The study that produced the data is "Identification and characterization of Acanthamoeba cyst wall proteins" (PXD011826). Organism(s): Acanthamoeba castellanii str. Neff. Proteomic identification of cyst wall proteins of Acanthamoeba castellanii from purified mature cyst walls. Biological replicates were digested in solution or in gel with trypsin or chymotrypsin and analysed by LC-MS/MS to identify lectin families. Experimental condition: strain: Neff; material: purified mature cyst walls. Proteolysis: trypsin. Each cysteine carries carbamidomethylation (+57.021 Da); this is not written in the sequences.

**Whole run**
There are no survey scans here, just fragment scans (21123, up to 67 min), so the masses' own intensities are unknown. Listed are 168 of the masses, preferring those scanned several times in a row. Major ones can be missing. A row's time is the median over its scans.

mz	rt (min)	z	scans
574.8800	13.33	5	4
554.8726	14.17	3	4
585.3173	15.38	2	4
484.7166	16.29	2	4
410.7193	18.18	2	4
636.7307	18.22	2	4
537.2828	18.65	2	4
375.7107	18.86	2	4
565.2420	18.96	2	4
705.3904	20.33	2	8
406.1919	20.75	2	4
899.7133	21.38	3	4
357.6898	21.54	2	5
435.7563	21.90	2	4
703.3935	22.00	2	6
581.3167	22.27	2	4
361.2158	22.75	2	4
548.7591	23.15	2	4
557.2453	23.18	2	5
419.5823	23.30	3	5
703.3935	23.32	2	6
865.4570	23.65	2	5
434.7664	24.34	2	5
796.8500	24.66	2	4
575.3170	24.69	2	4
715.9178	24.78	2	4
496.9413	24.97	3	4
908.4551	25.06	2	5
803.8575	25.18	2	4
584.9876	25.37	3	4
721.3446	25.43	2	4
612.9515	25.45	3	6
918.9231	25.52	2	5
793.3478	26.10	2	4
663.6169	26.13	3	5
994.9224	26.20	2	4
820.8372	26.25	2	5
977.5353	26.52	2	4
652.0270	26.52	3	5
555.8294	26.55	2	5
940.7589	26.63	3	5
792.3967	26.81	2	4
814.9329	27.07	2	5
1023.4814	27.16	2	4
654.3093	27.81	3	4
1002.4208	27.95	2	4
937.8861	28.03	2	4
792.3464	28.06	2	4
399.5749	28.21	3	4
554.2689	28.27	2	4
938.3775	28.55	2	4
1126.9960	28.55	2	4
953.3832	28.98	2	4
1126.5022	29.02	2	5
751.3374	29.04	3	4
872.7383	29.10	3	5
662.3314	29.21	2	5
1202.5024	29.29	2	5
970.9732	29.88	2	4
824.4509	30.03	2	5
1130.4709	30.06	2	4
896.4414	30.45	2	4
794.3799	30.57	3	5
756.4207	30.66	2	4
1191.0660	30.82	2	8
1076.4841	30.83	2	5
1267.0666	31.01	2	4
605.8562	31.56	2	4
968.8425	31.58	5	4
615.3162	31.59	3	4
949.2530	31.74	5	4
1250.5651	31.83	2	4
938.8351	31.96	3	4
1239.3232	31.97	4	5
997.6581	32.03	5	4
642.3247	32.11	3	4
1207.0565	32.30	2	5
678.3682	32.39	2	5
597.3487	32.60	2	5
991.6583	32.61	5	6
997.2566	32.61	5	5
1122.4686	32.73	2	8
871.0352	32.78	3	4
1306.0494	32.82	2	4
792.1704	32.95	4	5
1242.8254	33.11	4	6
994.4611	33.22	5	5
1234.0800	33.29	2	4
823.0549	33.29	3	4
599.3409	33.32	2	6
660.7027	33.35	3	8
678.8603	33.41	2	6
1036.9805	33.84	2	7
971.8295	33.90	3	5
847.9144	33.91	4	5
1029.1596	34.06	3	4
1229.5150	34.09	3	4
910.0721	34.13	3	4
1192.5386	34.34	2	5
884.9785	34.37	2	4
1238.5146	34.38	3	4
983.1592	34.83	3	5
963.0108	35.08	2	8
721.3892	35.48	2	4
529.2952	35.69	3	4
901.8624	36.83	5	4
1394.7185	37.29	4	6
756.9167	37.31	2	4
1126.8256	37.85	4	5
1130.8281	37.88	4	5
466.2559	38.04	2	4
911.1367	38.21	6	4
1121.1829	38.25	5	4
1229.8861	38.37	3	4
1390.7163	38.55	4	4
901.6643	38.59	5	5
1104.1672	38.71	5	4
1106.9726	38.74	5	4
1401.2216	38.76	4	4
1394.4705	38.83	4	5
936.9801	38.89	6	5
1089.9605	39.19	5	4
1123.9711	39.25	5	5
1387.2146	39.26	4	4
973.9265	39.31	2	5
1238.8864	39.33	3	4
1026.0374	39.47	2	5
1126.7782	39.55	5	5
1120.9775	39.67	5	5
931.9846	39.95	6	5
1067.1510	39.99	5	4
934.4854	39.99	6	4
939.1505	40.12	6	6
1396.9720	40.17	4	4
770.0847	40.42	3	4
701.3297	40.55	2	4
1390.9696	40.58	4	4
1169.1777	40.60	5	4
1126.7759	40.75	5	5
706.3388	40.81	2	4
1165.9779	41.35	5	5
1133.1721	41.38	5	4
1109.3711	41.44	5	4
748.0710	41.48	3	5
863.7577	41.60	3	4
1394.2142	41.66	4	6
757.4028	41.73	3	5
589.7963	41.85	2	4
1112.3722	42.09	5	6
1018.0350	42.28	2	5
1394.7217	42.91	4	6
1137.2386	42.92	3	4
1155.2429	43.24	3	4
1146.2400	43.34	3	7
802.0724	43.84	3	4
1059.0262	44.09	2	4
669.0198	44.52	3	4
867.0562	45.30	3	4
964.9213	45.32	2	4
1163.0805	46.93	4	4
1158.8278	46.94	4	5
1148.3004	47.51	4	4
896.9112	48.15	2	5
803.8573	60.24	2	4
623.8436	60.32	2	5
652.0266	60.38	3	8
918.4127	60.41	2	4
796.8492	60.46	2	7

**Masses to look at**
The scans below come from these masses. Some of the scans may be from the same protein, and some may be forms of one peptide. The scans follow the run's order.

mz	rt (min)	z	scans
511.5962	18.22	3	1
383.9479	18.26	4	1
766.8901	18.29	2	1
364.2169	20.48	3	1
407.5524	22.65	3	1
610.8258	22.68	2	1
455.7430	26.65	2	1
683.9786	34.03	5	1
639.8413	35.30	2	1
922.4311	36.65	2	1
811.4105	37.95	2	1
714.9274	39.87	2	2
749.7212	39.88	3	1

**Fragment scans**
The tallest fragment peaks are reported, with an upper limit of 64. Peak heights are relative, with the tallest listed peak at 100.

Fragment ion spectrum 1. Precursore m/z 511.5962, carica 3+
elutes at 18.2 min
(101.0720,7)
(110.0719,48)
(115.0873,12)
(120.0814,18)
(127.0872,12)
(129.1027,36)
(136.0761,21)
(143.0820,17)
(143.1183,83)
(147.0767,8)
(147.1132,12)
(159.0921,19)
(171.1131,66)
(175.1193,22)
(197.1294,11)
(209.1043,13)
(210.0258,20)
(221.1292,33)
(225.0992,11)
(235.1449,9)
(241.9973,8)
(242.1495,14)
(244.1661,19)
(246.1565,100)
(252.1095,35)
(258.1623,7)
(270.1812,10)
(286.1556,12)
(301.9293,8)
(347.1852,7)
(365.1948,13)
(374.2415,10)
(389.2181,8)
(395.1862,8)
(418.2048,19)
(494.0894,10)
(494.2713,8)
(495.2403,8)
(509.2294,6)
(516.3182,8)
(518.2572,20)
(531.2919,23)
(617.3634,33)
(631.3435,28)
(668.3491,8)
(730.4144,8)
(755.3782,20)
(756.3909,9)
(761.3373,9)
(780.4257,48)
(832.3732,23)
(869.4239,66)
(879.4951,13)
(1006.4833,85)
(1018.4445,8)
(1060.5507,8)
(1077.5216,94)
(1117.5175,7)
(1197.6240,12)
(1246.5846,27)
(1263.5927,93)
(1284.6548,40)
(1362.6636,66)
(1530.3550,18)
Ion assignments:
m/z 175.12: y(1)
m/z 246.16: y(2)
m/z 418.20: y(4)
m/z 531.29: y(5)
m/z 668.35: y(6)
m/z 755.38: y(7)
m/z 869.42: y(8)
m/z 1006.48: y(9)
m/z 1077.52: y(10)
m/z 1263.59: y(11)
m/z 1362.66: y(12)
m/z 171.11: b(2)
m/z 270.18: b(3)
m/z 1246.58: y(11)-NH3
m/z 143.12: a(2)
m/z 209.10: AH internal
m/z 225.10: SH internal
m/z 252.11: HN internal
m/z 258.16: VW-CO internal
m/z 286.16: VW internal
m/z 395.19: WAH internal
m/z 509.23: WAHN internal
m/z 110.07: immonium H
m/z 159.09: immonium W
Proposed sequence: AVVWAHNSHLGDAR 0.99

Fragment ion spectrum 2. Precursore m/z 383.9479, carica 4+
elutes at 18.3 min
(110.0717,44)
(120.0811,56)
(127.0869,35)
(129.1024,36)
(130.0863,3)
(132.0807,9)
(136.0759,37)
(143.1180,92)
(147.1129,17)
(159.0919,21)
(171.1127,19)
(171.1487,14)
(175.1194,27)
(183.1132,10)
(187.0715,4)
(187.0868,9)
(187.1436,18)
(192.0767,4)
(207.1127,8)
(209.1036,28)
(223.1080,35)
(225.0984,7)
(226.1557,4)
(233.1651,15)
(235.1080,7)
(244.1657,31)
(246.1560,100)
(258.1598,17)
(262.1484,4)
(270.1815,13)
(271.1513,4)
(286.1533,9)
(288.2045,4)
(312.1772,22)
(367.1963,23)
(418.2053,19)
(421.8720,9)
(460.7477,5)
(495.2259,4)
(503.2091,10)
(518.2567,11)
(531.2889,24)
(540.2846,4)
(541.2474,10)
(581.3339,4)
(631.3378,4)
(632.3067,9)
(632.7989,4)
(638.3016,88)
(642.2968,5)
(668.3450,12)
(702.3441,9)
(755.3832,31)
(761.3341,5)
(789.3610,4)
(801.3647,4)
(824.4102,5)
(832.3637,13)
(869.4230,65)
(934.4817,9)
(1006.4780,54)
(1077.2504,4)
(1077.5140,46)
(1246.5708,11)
The same neutral mass as scan 1, at another charge and at about the same time. The peaks in common include scan 1's y(2), y(4), y(5), y(6), y(7), y(8), y(9) and y(10).
Ion assignments:
m/z 175.12: y(1)
m/z 246.16: y(2)
m/z 418.21: y(4)
m/z 531.29: y(5)
m/z 668.35: y(6)
m/z 755.38: y(7)
m/z 869.42: y(8)
m/z 1006.48: y(9)
m/z 1077.51: y(10)
m/z 632.31: y(11)++
m/z 421.87: y(11)+++
m/z 171.11: b(2)
m/z 270.18: b(3)
m/z 495.23: y(9)-NH3++
m/z 1246.57: y(11)-NH3
m/z 143.12: a(2)
m/z 187.07: DA internal
m/z 209.10: AH internal
m/z 225.10: SH internal
m/z 258.16: VW-CO internal
m/z 286.15: VW internal
m/z 110.07: immonium H
m/z 159.09: immonium W
Proposed sequence: AVVWAHNSHLGDAR 0.99

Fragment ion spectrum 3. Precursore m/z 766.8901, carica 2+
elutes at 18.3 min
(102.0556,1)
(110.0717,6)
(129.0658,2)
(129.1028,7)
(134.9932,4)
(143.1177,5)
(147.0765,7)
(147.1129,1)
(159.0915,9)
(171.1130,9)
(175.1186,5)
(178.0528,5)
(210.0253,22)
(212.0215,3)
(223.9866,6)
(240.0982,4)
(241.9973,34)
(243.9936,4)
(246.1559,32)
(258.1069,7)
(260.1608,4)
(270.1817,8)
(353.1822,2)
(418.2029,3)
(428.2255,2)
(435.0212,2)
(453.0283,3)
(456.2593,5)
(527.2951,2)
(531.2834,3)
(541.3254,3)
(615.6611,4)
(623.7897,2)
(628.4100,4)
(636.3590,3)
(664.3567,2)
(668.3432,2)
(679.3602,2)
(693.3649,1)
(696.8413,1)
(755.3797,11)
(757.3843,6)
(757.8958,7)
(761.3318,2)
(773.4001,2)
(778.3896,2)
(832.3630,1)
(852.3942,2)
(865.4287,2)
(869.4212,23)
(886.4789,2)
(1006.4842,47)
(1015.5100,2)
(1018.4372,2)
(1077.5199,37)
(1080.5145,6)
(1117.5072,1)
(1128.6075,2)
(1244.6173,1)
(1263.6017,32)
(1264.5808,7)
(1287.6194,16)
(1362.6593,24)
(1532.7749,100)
The same neutral mass as scan 1, in a different charge state and at about the same time. The peaks in common include that scan's y(5), y(6), y(7), y(8), y(9), y(10), y(11) and y(12).
Ion assignments:
m/z 175.12: y(1)
m/z 246.16: y(2)
m/z 418.20: y(4)
m/z 531.28: y(5)
m/z 668.34: y(6)
m/z 755.38: y(7)
m/z 869.42: y(8)
m/z 1006.48: y(9)
m/z 1077.52: y(10)
m/z 1263.60: y(11)
m/z 1362.66: y(12)
m/z 171.11: b(2)
m/z 270.18: b(3)
m/z 456.26: b(4)
m/z 527.30: b(5)
m/z 664.36: b(6)
m/z 778.39: b(7)
m/z 865.43: b(8)
m/z 1287.62: b(12)
m/z 852.39: y(8)-NH3
m/z 623.79: y(11)-NH3++
m/z 143.12: a(2)
m/z 636.36: a(6)
m/z 1532.77: precursor
m/z 110.07: immonium H
m/z 159.09: immonium W
Proposed sequence: AVVWAHNSHLGDAR 0.99

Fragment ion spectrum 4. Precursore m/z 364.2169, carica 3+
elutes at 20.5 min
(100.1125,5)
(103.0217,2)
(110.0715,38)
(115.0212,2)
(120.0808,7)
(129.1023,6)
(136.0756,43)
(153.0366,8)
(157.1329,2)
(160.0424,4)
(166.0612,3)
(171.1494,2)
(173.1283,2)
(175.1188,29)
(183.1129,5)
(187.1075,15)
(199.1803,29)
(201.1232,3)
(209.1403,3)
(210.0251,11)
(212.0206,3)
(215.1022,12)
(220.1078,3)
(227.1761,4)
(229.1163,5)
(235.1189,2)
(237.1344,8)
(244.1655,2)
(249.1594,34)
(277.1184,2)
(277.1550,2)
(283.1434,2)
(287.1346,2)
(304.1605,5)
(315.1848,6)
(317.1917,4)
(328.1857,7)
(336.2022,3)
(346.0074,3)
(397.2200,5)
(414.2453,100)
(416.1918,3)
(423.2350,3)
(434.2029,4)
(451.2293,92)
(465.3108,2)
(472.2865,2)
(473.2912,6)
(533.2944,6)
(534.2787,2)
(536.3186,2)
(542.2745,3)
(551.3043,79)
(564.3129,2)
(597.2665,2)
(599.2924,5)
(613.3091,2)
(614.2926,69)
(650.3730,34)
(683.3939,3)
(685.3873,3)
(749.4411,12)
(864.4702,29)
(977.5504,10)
Ion assignments:
m/z 175.12: y(1)
m/z 317.19: y(3)
m/z 414.25: y(4)
m/z 551.30: y(5)
m/z 650.37: y(6)
m/z 749.44: y(7)
m/z 864.47: y(8)
m/z 977.55: y(9)
m/z 227.18: b(2)
m/z 397.22: y(4)-NH3
m/z 534.28: y(5)-NH3
m/z 199.18: a(2)
m/z 187.11: DV-CO internal
m/z 201.12: LD-CO internal
m/z 209.14: VH-CO internal
m/z 215.10: DV internal
m/z 229.12: LD internal
m/z 235.12: HP internal
m/z 237.13: VH internal
m/z 328.19: LDV internal
m/z 336.20: VVH internal
m/z 451.23: DVVH internal
m/z 110.07: immonium H
Proposed sequence: LLDVVHPAAR 0.99

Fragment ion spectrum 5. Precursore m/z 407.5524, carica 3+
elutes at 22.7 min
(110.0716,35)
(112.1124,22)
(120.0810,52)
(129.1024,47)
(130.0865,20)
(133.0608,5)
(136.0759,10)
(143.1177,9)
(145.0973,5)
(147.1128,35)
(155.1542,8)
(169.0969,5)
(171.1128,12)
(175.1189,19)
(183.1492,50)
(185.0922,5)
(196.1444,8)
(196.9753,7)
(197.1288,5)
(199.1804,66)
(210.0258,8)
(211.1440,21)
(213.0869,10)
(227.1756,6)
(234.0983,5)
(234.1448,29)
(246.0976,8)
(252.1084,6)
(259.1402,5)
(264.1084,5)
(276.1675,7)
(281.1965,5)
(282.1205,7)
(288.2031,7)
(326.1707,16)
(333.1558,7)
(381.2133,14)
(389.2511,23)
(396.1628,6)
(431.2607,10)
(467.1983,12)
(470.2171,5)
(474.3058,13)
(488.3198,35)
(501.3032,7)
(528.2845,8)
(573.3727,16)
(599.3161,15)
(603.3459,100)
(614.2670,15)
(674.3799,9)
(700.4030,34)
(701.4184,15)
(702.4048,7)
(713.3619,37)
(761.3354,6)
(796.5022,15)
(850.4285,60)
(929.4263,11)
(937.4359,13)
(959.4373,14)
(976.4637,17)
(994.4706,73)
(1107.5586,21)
Ion assignments:
m/z 147.11: y(1)
m/z 234.14: y(2)
m/z 381.21: y(3)
m/z 528.28: y(4)
m/z 599.32: y(5)
m/z 713.36: y(6)
m/z 850.43: y(7)
m/z 994.47: y(9)
m/z 1107.56: y(10)
m/z 227.18: b(2)
m/z 129.10: y(1)-H2O
m/z 130.09: y(1)-NH3
m/z 976.46: y(9)-H2O
m/z 199.18: a(2)
m/z 143.12: IG-CO internal
m/z 171.11: IG internal
m/z 252.11: HN internal
m/z 264.11: GSH-H2O internal
m/z 282.12: GSH internal
m/z 333.16: NAF internal
m/z 396.16: GSHN internal
m/z 470.22: HNAF internal
m/z 110.07: immonium H
m/z 120.08: immonium F
Proposed sequence: LIGSHNAFFSK 0.99

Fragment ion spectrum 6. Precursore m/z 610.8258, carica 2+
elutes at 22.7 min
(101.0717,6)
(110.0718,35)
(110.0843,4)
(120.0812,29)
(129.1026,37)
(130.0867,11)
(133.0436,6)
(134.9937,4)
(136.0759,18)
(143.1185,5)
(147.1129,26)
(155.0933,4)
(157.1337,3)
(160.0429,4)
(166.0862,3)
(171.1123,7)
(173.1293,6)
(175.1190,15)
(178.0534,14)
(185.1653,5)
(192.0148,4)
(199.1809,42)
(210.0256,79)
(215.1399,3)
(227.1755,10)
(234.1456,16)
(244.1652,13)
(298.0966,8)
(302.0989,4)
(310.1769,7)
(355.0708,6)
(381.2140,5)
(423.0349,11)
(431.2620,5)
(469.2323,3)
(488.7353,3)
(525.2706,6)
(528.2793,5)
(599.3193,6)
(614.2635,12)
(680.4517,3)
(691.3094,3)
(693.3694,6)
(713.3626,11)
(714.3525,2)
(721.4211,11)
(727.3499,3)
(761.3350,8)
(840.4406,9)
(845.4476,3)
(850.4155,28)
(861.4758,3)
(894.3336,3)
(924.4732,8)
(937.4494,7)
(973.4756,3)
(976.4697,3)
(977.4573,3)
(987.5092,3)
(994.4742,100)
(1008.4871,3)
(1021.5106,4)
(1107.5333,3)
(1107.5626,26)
Same neutral mass as scan 5, in a different charge state and at about the same time. Shared peaks include scan 5's y(2), y(3), y(4), y(5), y(6), y(7), y(9) and y(10).
Ion assignments:
m/z 147.11: y(1)
m/z 234.15: y(2)
m/z 381.21: y(3)
m/z 528.28: y(4)
m/z 599.32: y(5)
m/z 713.36: y(6)
m/z 850.42: y(7)
m/z 937.45: y(8)
m/z 469.23: y(8)++
m/z 994.47: y(9)
m/z 1107.56: y(10)
m/z 227.18: b(2)
m/z 693.37: b(7)
m/z 840.44: b(8)
m/z 987.51: b(9)
m/z 129.10: y(1)-H2O
m/z 130.09: y(1)-NH3
m/z 976.47: y(9)-H2O
m/z 977.46: y(9)-NH3
m/z 488.74: y(9)-H2O++
m/z 199.18: a(2)
m/z 143.12: IG-CO internal
m/z 171.11: IG internal
m/z 110.07: immonium H
m/z 120.08: immonium F
Proposed sequence: LIGSHNAFFSK 0.99

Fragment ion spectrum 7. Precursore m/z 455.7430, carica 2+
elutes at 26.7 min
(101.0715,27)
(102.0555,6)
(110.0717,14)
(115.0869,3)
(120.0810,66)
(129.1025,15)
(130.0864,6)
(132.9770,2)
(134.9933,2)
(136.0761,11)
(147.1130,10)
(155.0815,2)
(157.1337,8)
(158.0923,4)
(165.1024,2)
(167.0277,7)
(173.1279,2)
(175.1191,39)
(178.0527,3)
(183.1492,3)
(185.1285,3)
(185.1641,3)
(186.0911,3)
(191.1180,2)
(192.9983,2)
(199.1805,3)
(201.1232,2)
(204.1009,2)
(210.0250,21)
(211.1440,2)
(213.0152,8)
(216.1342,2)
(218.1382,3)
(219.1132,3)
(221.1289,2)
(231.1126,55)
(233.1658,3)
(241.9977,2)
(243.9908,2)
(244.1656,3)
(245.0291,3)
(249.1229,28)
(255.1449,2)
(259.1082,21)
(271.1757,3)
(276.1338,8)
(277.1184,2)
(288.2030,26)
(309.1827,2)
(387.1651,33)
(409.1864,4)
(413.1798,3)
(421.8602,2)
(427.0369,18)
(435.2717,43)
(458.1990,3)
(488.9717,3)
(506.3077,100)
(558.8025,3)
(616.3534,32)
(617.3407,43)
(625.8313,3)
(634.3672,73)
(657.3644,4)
Ion assignments:
m/z 175.12: y(1)
m/z 288.20: y(2)
m/z 435.27: y(3)
m/z 506.31: y(4)
m/z 634.37: y(5)
m/z 277.12: b(2)
m/z 158.09: y(1)-NH3
m/z 271.18: y(2)-NH3
m/z 617.34: y(5)-NH3
m/z 259.11: b(2)-H2O
m/z 387.17: b(3)-H2O
m/z 458.20: b(4)-H2O
m/z 102.06: a(1)
m/z 249.12: a(2)
m/z 191.12: AF-CO internal
m/z 219.11: AF internal
m/z 276.13: FQ internal
m/z 101.07: immonium Q
m/z 120.08: immonium F
Proposed sequence: EFQAFLR 0.99

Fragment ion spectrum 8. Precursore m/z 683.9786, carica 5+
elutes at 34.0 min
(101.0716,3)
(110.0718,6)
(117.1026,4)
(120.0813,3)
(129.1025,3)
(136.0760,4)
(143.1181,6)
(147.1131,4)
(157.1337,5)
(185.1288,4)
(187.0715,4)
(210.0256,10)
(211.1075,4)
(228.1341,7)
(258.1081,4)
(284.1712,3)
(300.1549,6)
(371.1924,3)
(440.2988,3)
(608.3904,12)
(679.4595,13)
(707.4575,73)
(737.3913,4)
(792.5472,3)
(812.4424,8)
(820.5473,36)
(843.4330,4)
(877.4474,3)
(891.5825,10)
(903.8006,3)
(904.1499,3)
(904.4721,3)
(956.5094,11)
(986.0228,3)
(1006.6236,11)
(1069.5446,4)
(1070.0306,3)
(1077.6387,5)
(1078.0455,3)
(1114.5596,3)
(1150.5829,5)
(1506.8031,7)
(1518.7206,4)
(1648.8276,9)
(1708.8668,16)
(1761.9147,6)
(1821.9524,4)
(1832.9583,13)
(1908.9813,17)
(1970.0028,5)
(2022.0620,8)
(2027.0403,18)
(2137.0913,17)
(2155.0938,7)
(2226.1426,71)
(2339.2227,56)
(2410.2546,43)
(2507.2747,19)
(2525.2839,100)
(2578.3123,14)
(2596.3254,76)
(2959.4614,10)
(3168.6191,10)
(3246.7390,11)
Ion assignments: nothing assigned
Proposed sequence: not identified
A peptide near this m/z would explain some peaks: VQQVECNVHNLALSLSDTRHDFLYNSLLK, charge 5, m/z 683.55; its peaks: y(1) 147.11, b(2) 228.13, y(12) 1506.80, y(14) 1708.87, y(15) 1821.95, y(16) 1908.98, y(17) 2022.06, y(25) 2959.46

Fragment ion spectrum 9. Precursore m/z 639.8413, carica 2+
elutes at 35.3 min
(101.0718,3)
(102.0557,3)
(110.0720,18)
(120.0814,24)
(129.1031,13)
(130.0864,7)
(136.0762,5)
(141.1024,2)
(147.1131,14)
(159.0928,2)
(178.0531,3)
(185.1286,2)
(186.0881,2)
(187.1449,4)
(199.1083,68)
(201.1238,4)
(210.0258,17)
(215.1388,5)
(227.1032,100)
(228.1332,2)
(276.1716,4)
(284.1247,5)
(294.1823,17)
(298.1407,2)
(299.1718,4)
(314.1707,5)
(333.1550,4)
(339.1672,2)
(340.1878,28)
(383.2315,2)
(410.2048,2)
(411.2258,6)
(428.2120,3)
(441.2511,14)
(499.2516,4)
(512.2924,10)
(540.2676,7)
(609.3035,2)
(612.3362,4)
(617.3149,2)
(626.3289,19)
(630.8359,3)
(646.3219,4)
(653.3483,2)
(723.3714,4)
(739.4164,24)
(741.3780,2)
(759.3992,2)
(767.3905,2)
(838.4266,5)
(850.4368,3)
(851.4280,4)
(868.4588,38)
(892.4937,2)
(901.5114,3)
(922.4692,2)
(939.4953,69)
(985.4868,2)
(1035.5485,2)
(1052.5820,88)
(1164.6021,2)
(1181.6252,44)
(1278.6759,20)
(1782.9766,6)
Ion assignments:
m/z 147.11: y(1)
m/z 294.18: y(2)
m/z 441.25: y(3)
m/z 512.29: y(4)
m/z 626.33: y(5)
m/z 739.42: y(6)
m/z 868.46: y(7)
m/z 939.50: y(8)
m/z 1052.58: y(9)
m/z 1181.63: y(10)
m/z 227.10: b(2)
m/z 340.19: b(3)
m/z 411.23: b(4)
m/z 540.27: b(5)
m/z 653.35: b(6)
m/z 767.39: b(7)
m/z 838.43: b(8)
m/z 129.10: y(1)-H2O
m/z 130.09: y(1)-NH3
m/z 276.17: y(2)-H2O
m/z 609.30: y(5)-NH3
m/z 851.43: y(7)-NH3
m/z 922.47: y(8)-NH3
m/z 1035.55: y(9)-NH3
m/z 1164.60: y(10)-NH3
m/z 199.11: a(2)
m/z 383.23: a(4)
m/z 630.84: precursor-H2O++
m/z 1278.68: precursor
m/z 185.13: LA internal
m/z 186.09: NA internal
m/z 228.13: LN internal
m/z 299.17: LNA internal
m/z 314.17: ELA internal
m/z 333.16: NAF internal
m/z 428.21: AELN internal
m/z 102.06: immonium E
m/z 120.08: immonium F
Proposed sequence: PELAELNAFFK 0.99

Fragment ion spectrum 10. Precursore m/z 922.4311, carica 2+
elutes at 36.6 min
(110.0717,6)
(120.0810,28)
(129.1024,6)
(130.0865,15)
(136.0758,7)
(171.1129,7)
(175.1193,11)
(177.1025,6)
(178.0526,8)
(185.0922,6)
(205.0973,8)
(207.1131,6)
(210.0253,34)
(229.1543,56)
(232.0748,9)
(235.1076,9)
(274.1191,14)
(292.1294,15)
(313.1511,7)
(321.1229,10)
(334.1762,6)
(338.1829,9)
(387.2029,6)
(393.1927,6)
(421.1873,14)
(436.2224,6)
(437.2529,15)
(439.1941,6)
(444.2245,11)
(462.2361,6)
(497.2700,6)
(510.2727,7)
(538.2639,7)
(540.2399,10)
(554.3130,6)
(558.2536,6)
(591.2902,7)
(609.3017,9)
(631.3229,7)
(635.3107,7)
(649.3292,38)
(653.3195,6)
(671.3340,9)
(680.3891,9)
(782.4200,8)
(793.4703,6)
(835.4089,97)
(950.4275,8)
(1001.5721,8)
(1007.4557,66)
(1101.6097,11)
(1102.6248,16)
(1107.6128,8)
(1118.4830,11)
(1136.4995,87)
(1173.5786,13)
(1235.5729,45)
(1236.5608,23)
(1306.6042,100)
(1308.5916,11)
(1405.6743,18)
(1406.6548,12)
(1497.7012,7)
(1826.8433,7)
Ion assignments:
m/z 175.12: y(1)
m/z 338.18: y(2)
m/z 437.25: y(3)
m/z 649.33: y(5)
m/z 835.41: y(6)
m/z 950.43: y(7)
m/z 1007.46: y(8)
m/z 1136.50: y(9)
m/z 1235.57: y(10)
m/z 1306.60: y(11)
m/z 1405.67: y(12)
m/z 205.10: b(2)
m/z 292.13: b(3)
m/z 439.19: b(4)
m/z 538.26: b(5)
m/z 609.30: b(6)
m/z 631.32: y(5)-H2O
m/z 1118.48: y(9)-H2O
m/z 274.12: b(3)-H2O
m/z 421.19: b(4)-H2O
m/z 591.29: b(6)-H2O
m/z 177.10: a(2)
m/z 510.27: a(5)
m/z 171.11: VA internal
m/z 207.11: FS-CO internal
m/z 235.11: FS internal
m/z 334.18: SFV internal
m/z 120.08: immonium F
m/z 136.08: immonium Y
Proposed sequence: GFSFVAVEGDWPDVYR 0.90

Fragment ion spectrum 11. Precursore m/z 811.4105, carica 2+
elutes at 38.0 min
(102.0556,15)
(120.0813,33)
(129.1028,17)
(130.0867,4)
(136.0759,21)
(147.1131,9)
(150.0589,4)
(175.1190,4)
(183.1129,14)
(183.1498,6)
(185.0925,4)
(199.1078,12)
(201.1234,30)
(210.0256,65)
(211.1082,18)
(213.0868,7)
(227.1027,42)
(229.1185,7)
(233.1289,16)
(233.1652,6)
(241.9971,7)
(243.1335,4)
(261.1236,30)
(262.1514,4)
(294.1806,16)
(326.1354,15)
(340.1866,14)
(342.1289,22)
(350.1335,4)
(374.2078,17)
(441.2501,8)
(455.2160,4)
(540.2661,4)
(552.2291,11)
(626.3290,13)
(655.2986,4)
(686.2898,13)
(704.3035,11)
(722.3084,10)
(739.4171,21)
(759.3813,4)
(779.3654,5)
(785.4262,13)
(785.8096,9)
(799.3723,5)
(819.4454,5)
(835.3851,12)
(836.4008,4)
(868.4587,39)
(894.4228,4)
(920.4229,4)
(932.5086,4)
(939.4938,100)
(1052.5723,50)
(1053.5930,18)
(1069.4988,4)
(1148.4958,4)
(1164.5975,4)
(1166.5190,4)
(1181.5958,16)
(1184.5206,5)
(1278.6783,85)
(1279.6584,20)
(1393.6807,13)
Relative to scan 9, this peptide measures about 343.14 Da heavier. The peaks in common include scan 9's y(1), y(2), y(3), y(5), y(6), y(7), y(8) and y(9).
Ion assignments:
m/z 147.11: y(1)
m/z 294.18: y(2)
m/z 441.25: y(3)
m/z 626.33: y(5)
m/z 739.42: y(6)
m/z 868.46: y(7)
m/z 939.49: y(8)
m/z 1052.57: y(9)
m/z 1278.68: y(11)
m/z 229.12: b(2)
m/z 129.10: y(1)-H2O
m/z 130.09: y(1)-NH3
m/z 1164.60: y(10)-NH3
m/z 211.11: b(2)-H2O
m/z 326.14: b(3)-H2O
m/z 552.23: b(5)-H2O
m/z 102.06: a(1)
m/z 201.12: a(2)
m/z 185.09: DP-CO internal
m/z 199.11: PE-CO internal
m/z 213.09: DP internal
m/z 227.10: PE internal
m/z 243.13: EL internal
m/z 340.19: PEL internal
m/z 342.13: DPE internal
m/z 455.22: DPEL internal
m/z 540.27: PELAE internal
m/z 120.08: immonium F
Proposed sequence: EVDPELAELNAFFK 0.99

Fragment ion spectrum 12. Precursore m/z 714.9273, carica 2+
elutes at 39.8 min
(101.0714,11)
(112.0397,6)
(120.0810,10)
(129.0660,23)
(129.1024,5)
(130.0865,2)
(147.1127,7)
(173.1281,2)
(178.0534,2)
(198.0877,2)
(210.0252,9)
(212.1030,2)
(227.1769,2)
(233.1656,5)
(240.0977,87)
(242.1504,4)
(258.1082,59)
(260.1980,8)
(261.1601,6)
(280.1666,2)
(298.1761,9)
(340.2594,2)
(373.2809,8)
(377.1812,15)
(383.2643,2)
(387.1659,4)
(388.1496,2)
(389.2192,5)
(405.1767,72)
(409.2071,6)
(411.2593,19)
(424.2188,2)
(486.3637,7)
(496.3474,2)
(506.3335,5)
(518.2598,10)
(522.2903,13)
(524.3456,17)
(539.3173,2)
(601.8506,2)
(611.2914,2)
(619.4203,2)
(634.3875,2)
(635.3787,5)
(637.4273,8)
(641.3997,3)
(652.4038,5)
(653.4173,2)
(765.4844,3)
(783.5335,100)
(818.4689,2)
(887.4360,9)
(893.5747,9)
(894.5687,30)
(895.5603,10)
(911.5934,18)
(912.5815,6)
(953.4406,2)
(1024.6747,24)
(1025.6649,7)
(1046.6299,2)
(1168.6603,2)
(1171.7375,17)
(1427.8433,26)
Ion assignments:
m/z 147.11: y(1)
m/z 260.20: y(2)
m/z 373.28: y(3)
m/z 486.36: y(4)
m/z 783.53: y(7)
m/z 911.59: y(8)
m/z 1024.67: y(9)
m/z 1171.74: y(10)
m/z 258.11: b(2)
m/z 405.18: b(3)
m/z 518.26: b(4)
m/z 129.10: y(1)-H2O
m/z 130.09: y(1)-NH3
m/z 383.26: y(7)-H2O++
m/z 893.57: y(8)-H2O
m/z 894.57: y(8)-NH3
m/z 641.40: y(11)-H2O++
m/z 240.10: b(2)-H2O
m/z 387.17: b(3)-H2O
m/z 388.15: b(3)-NH3
m/z 377.18: a(3)
m/z 227.18: II internal
m/z 233.17: FL-CO internal
m/z 242.15: LQ internal
m/z 261.16: FL internal
m/z 280.17: PSI-H2O internal
m/z 298.18: PSI internal
m/z 340.26: III internal
m/z 389.22: QFL internal
m/z 411.26: PSII internal
m/z 524.35: PSIII internal
m/z 637.43: PSIIIL internal
m/z 101.07: immonium Q
m/z 120.08: immonium F
Proposed sequence: (ac)-SQFLQPSIIILK 0.99

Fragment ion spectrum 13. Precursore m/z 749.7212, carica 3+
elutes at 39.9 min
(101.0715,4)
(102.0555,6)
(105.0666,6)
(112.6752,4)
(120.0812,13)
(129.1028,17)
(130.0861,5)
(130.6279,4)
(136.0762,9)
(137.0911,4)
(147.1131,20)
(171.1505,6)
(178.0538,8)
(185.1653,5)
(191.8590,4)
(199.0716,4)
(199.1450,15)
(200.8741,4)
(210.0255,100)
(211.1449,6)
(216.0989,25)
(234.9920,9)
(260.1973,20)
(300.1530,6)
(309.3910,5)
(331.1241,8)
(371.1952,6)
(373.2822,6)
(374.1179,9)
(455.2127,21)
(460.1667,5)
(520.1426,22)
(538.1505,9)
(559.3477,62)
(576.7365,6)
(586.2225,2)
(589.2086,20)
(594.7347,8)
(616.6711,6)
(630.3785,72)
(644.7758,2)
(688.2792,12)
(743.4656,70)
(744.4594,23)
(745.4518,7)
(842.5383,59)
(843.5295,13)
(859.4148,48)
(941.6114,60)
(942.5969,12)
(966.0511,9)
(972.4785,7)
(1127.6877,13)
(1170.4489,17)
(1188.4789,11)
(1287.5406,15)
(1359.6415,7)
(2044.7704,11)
Ion assignments:
m/z 147.11: y(1)
m/z 260.20: y(2)
m/z 373.28: y(3)
m/z 559.35: y(5)
m/z 630.38: y(6)
m/z 743.47: y(7)
m/z 842.54: y(8)
m/z 941.61: y(9)
m/z 1127.69: y(11)
m/z 216.10: b(2)
m/z 331.12: b(3)
m/z 460.17: b(4)
m/z 589.21: b(5)
m/z 688.28: b(6)
m/z 129.10: y(1)-H2O
m/z 130.09: y(1)-NH3
m/z 199.07: b(2)-NH3
m/z 1188.48: b(12)-H2O
m/z 1287.54: b(13)-H2O
m/z 171.15: VV-CO internal
m/z 199.15: VV internal
m/z 371.20: LAGE internal
m/z 374.12: DEE internal
m/z 101.07: immonium Q
m/z 102.06: immonium E
Proposed sequence: SQDEEVGDGTTSVVVLAGELLK as its M+1 isotope 0.99

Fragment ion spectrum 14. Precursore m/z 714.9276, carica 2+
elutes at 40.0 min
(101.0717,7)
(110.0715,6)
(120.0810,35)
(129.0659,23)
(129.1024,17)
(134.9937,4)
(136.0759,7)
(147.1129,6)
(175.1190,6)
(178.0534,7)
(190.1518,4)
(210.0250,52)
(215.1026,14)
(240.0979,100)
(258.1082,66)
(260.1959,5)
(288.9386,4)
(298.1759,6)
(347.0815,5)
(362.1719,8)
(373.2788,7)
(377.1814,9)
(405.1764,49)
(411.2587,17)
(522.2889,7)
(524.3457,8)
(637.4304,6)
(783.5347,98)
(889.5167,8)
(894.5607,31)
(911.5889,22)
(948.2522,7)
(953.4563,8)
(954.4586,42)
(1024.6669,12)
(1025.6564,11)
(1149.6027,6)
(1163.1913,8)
The same precursor as scan 12 and at about the same time. The peaks in common include that scan's b(2), b(3), y(1), y(2), y(3), y(7), y(8) and y(9).
Ion assignments:
m/z 147.11: y(1)
m/z 260.20: y(2)
m/z 373.28: y(3)
m/z 783.53: y(7)
m/z 911.59: y(8)
m/z 1024.67: y(9)
m/z 258.11: b(2)
m/z 405.18: b(3)
m/z 129.10: y(1)-H2O
m/z 894.56: y(8)-NH3
m/z 240.10: b(2)-H2O
m/z 377.18: a(3)
m/z 298.18: PSI internal
m/z 411.26: PSII internal
m/z 524.35: PSIII internal
m/z 637.43: PSIIIL internal
m/z 101.07: immonium Q
m/z 120.08: immonium F
Proposed sequence: (ac)-SQFLQPSIIILK 0.99

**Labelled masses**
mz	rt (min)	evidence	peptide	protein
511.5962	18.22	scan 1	AVVWAHNSHLGDAR	Erythromycin esterase (L8GSD5)
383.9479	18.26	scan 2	AVVWAHNSHLGDAR	Erythromycin esterase (L8GSD5)
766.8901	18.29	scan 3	AVVWAHNSHLGDAR	Erythromycin esterase (L8GSD5)
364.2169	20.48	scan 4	LLDVVHPAAR	T-complex protein 1 subunit eta (L8GWE7)
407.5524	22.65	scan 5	LIGSHNAFFSK	T-complex protein 1 subunit eta (L8GWE7)
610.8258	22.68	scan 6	LIGSHNAFFSK	T-complex protein 1 subunit eta (L8GWE7)
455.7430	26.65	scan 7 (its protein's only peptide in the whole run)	EFQAFLR	Leucine zipper and CTNNBIP1 domain containing, putative (L8GJP4) (rests on one peptide)
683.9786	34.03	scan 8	unknown	-
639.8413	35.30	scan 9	PELAELNAFFK	Uncharacterized protein (L8HGH2)
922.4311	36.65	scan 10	GFSFVAVEGDWPDVYR	Erythromycin esterase (L8GSD5)
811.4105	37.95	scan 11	EVDPELAELNAFFK	Uncharacterized protein (L8HGH2)
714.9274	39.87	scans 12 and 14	(ac)-SQFLQPSIIILK	T-complex protein 1 subunit eta (L8GWE7)
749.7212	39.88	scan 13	SQDEEVGDGTTSVVVLAGELLK as its M+1 isotope	T-complex protein 1 subunit eta (L8GWE7)

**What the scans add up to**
- Scans 1, 2, 3 and 10: 2 peptides of Erythromycin esterase (ACA1_188730, L8GSD5). These scans cover residues 82-97 and 309-322 of its 492 residues.
- Scans 4, 5, 6, 12, 13 and 14: 4 peptides of T-complex protein 1 subunit eta (ACA1_059740, L8GWE7). These scans cover residues 2-13, 70-79, 87-108 and 171-181 of its 546 residues.
- Scans 9 and 11: 2 peptides of Uncharacterized protein (ACA1_172040, L8HGH2). These scans cover residues 33-46 of its 102 residues.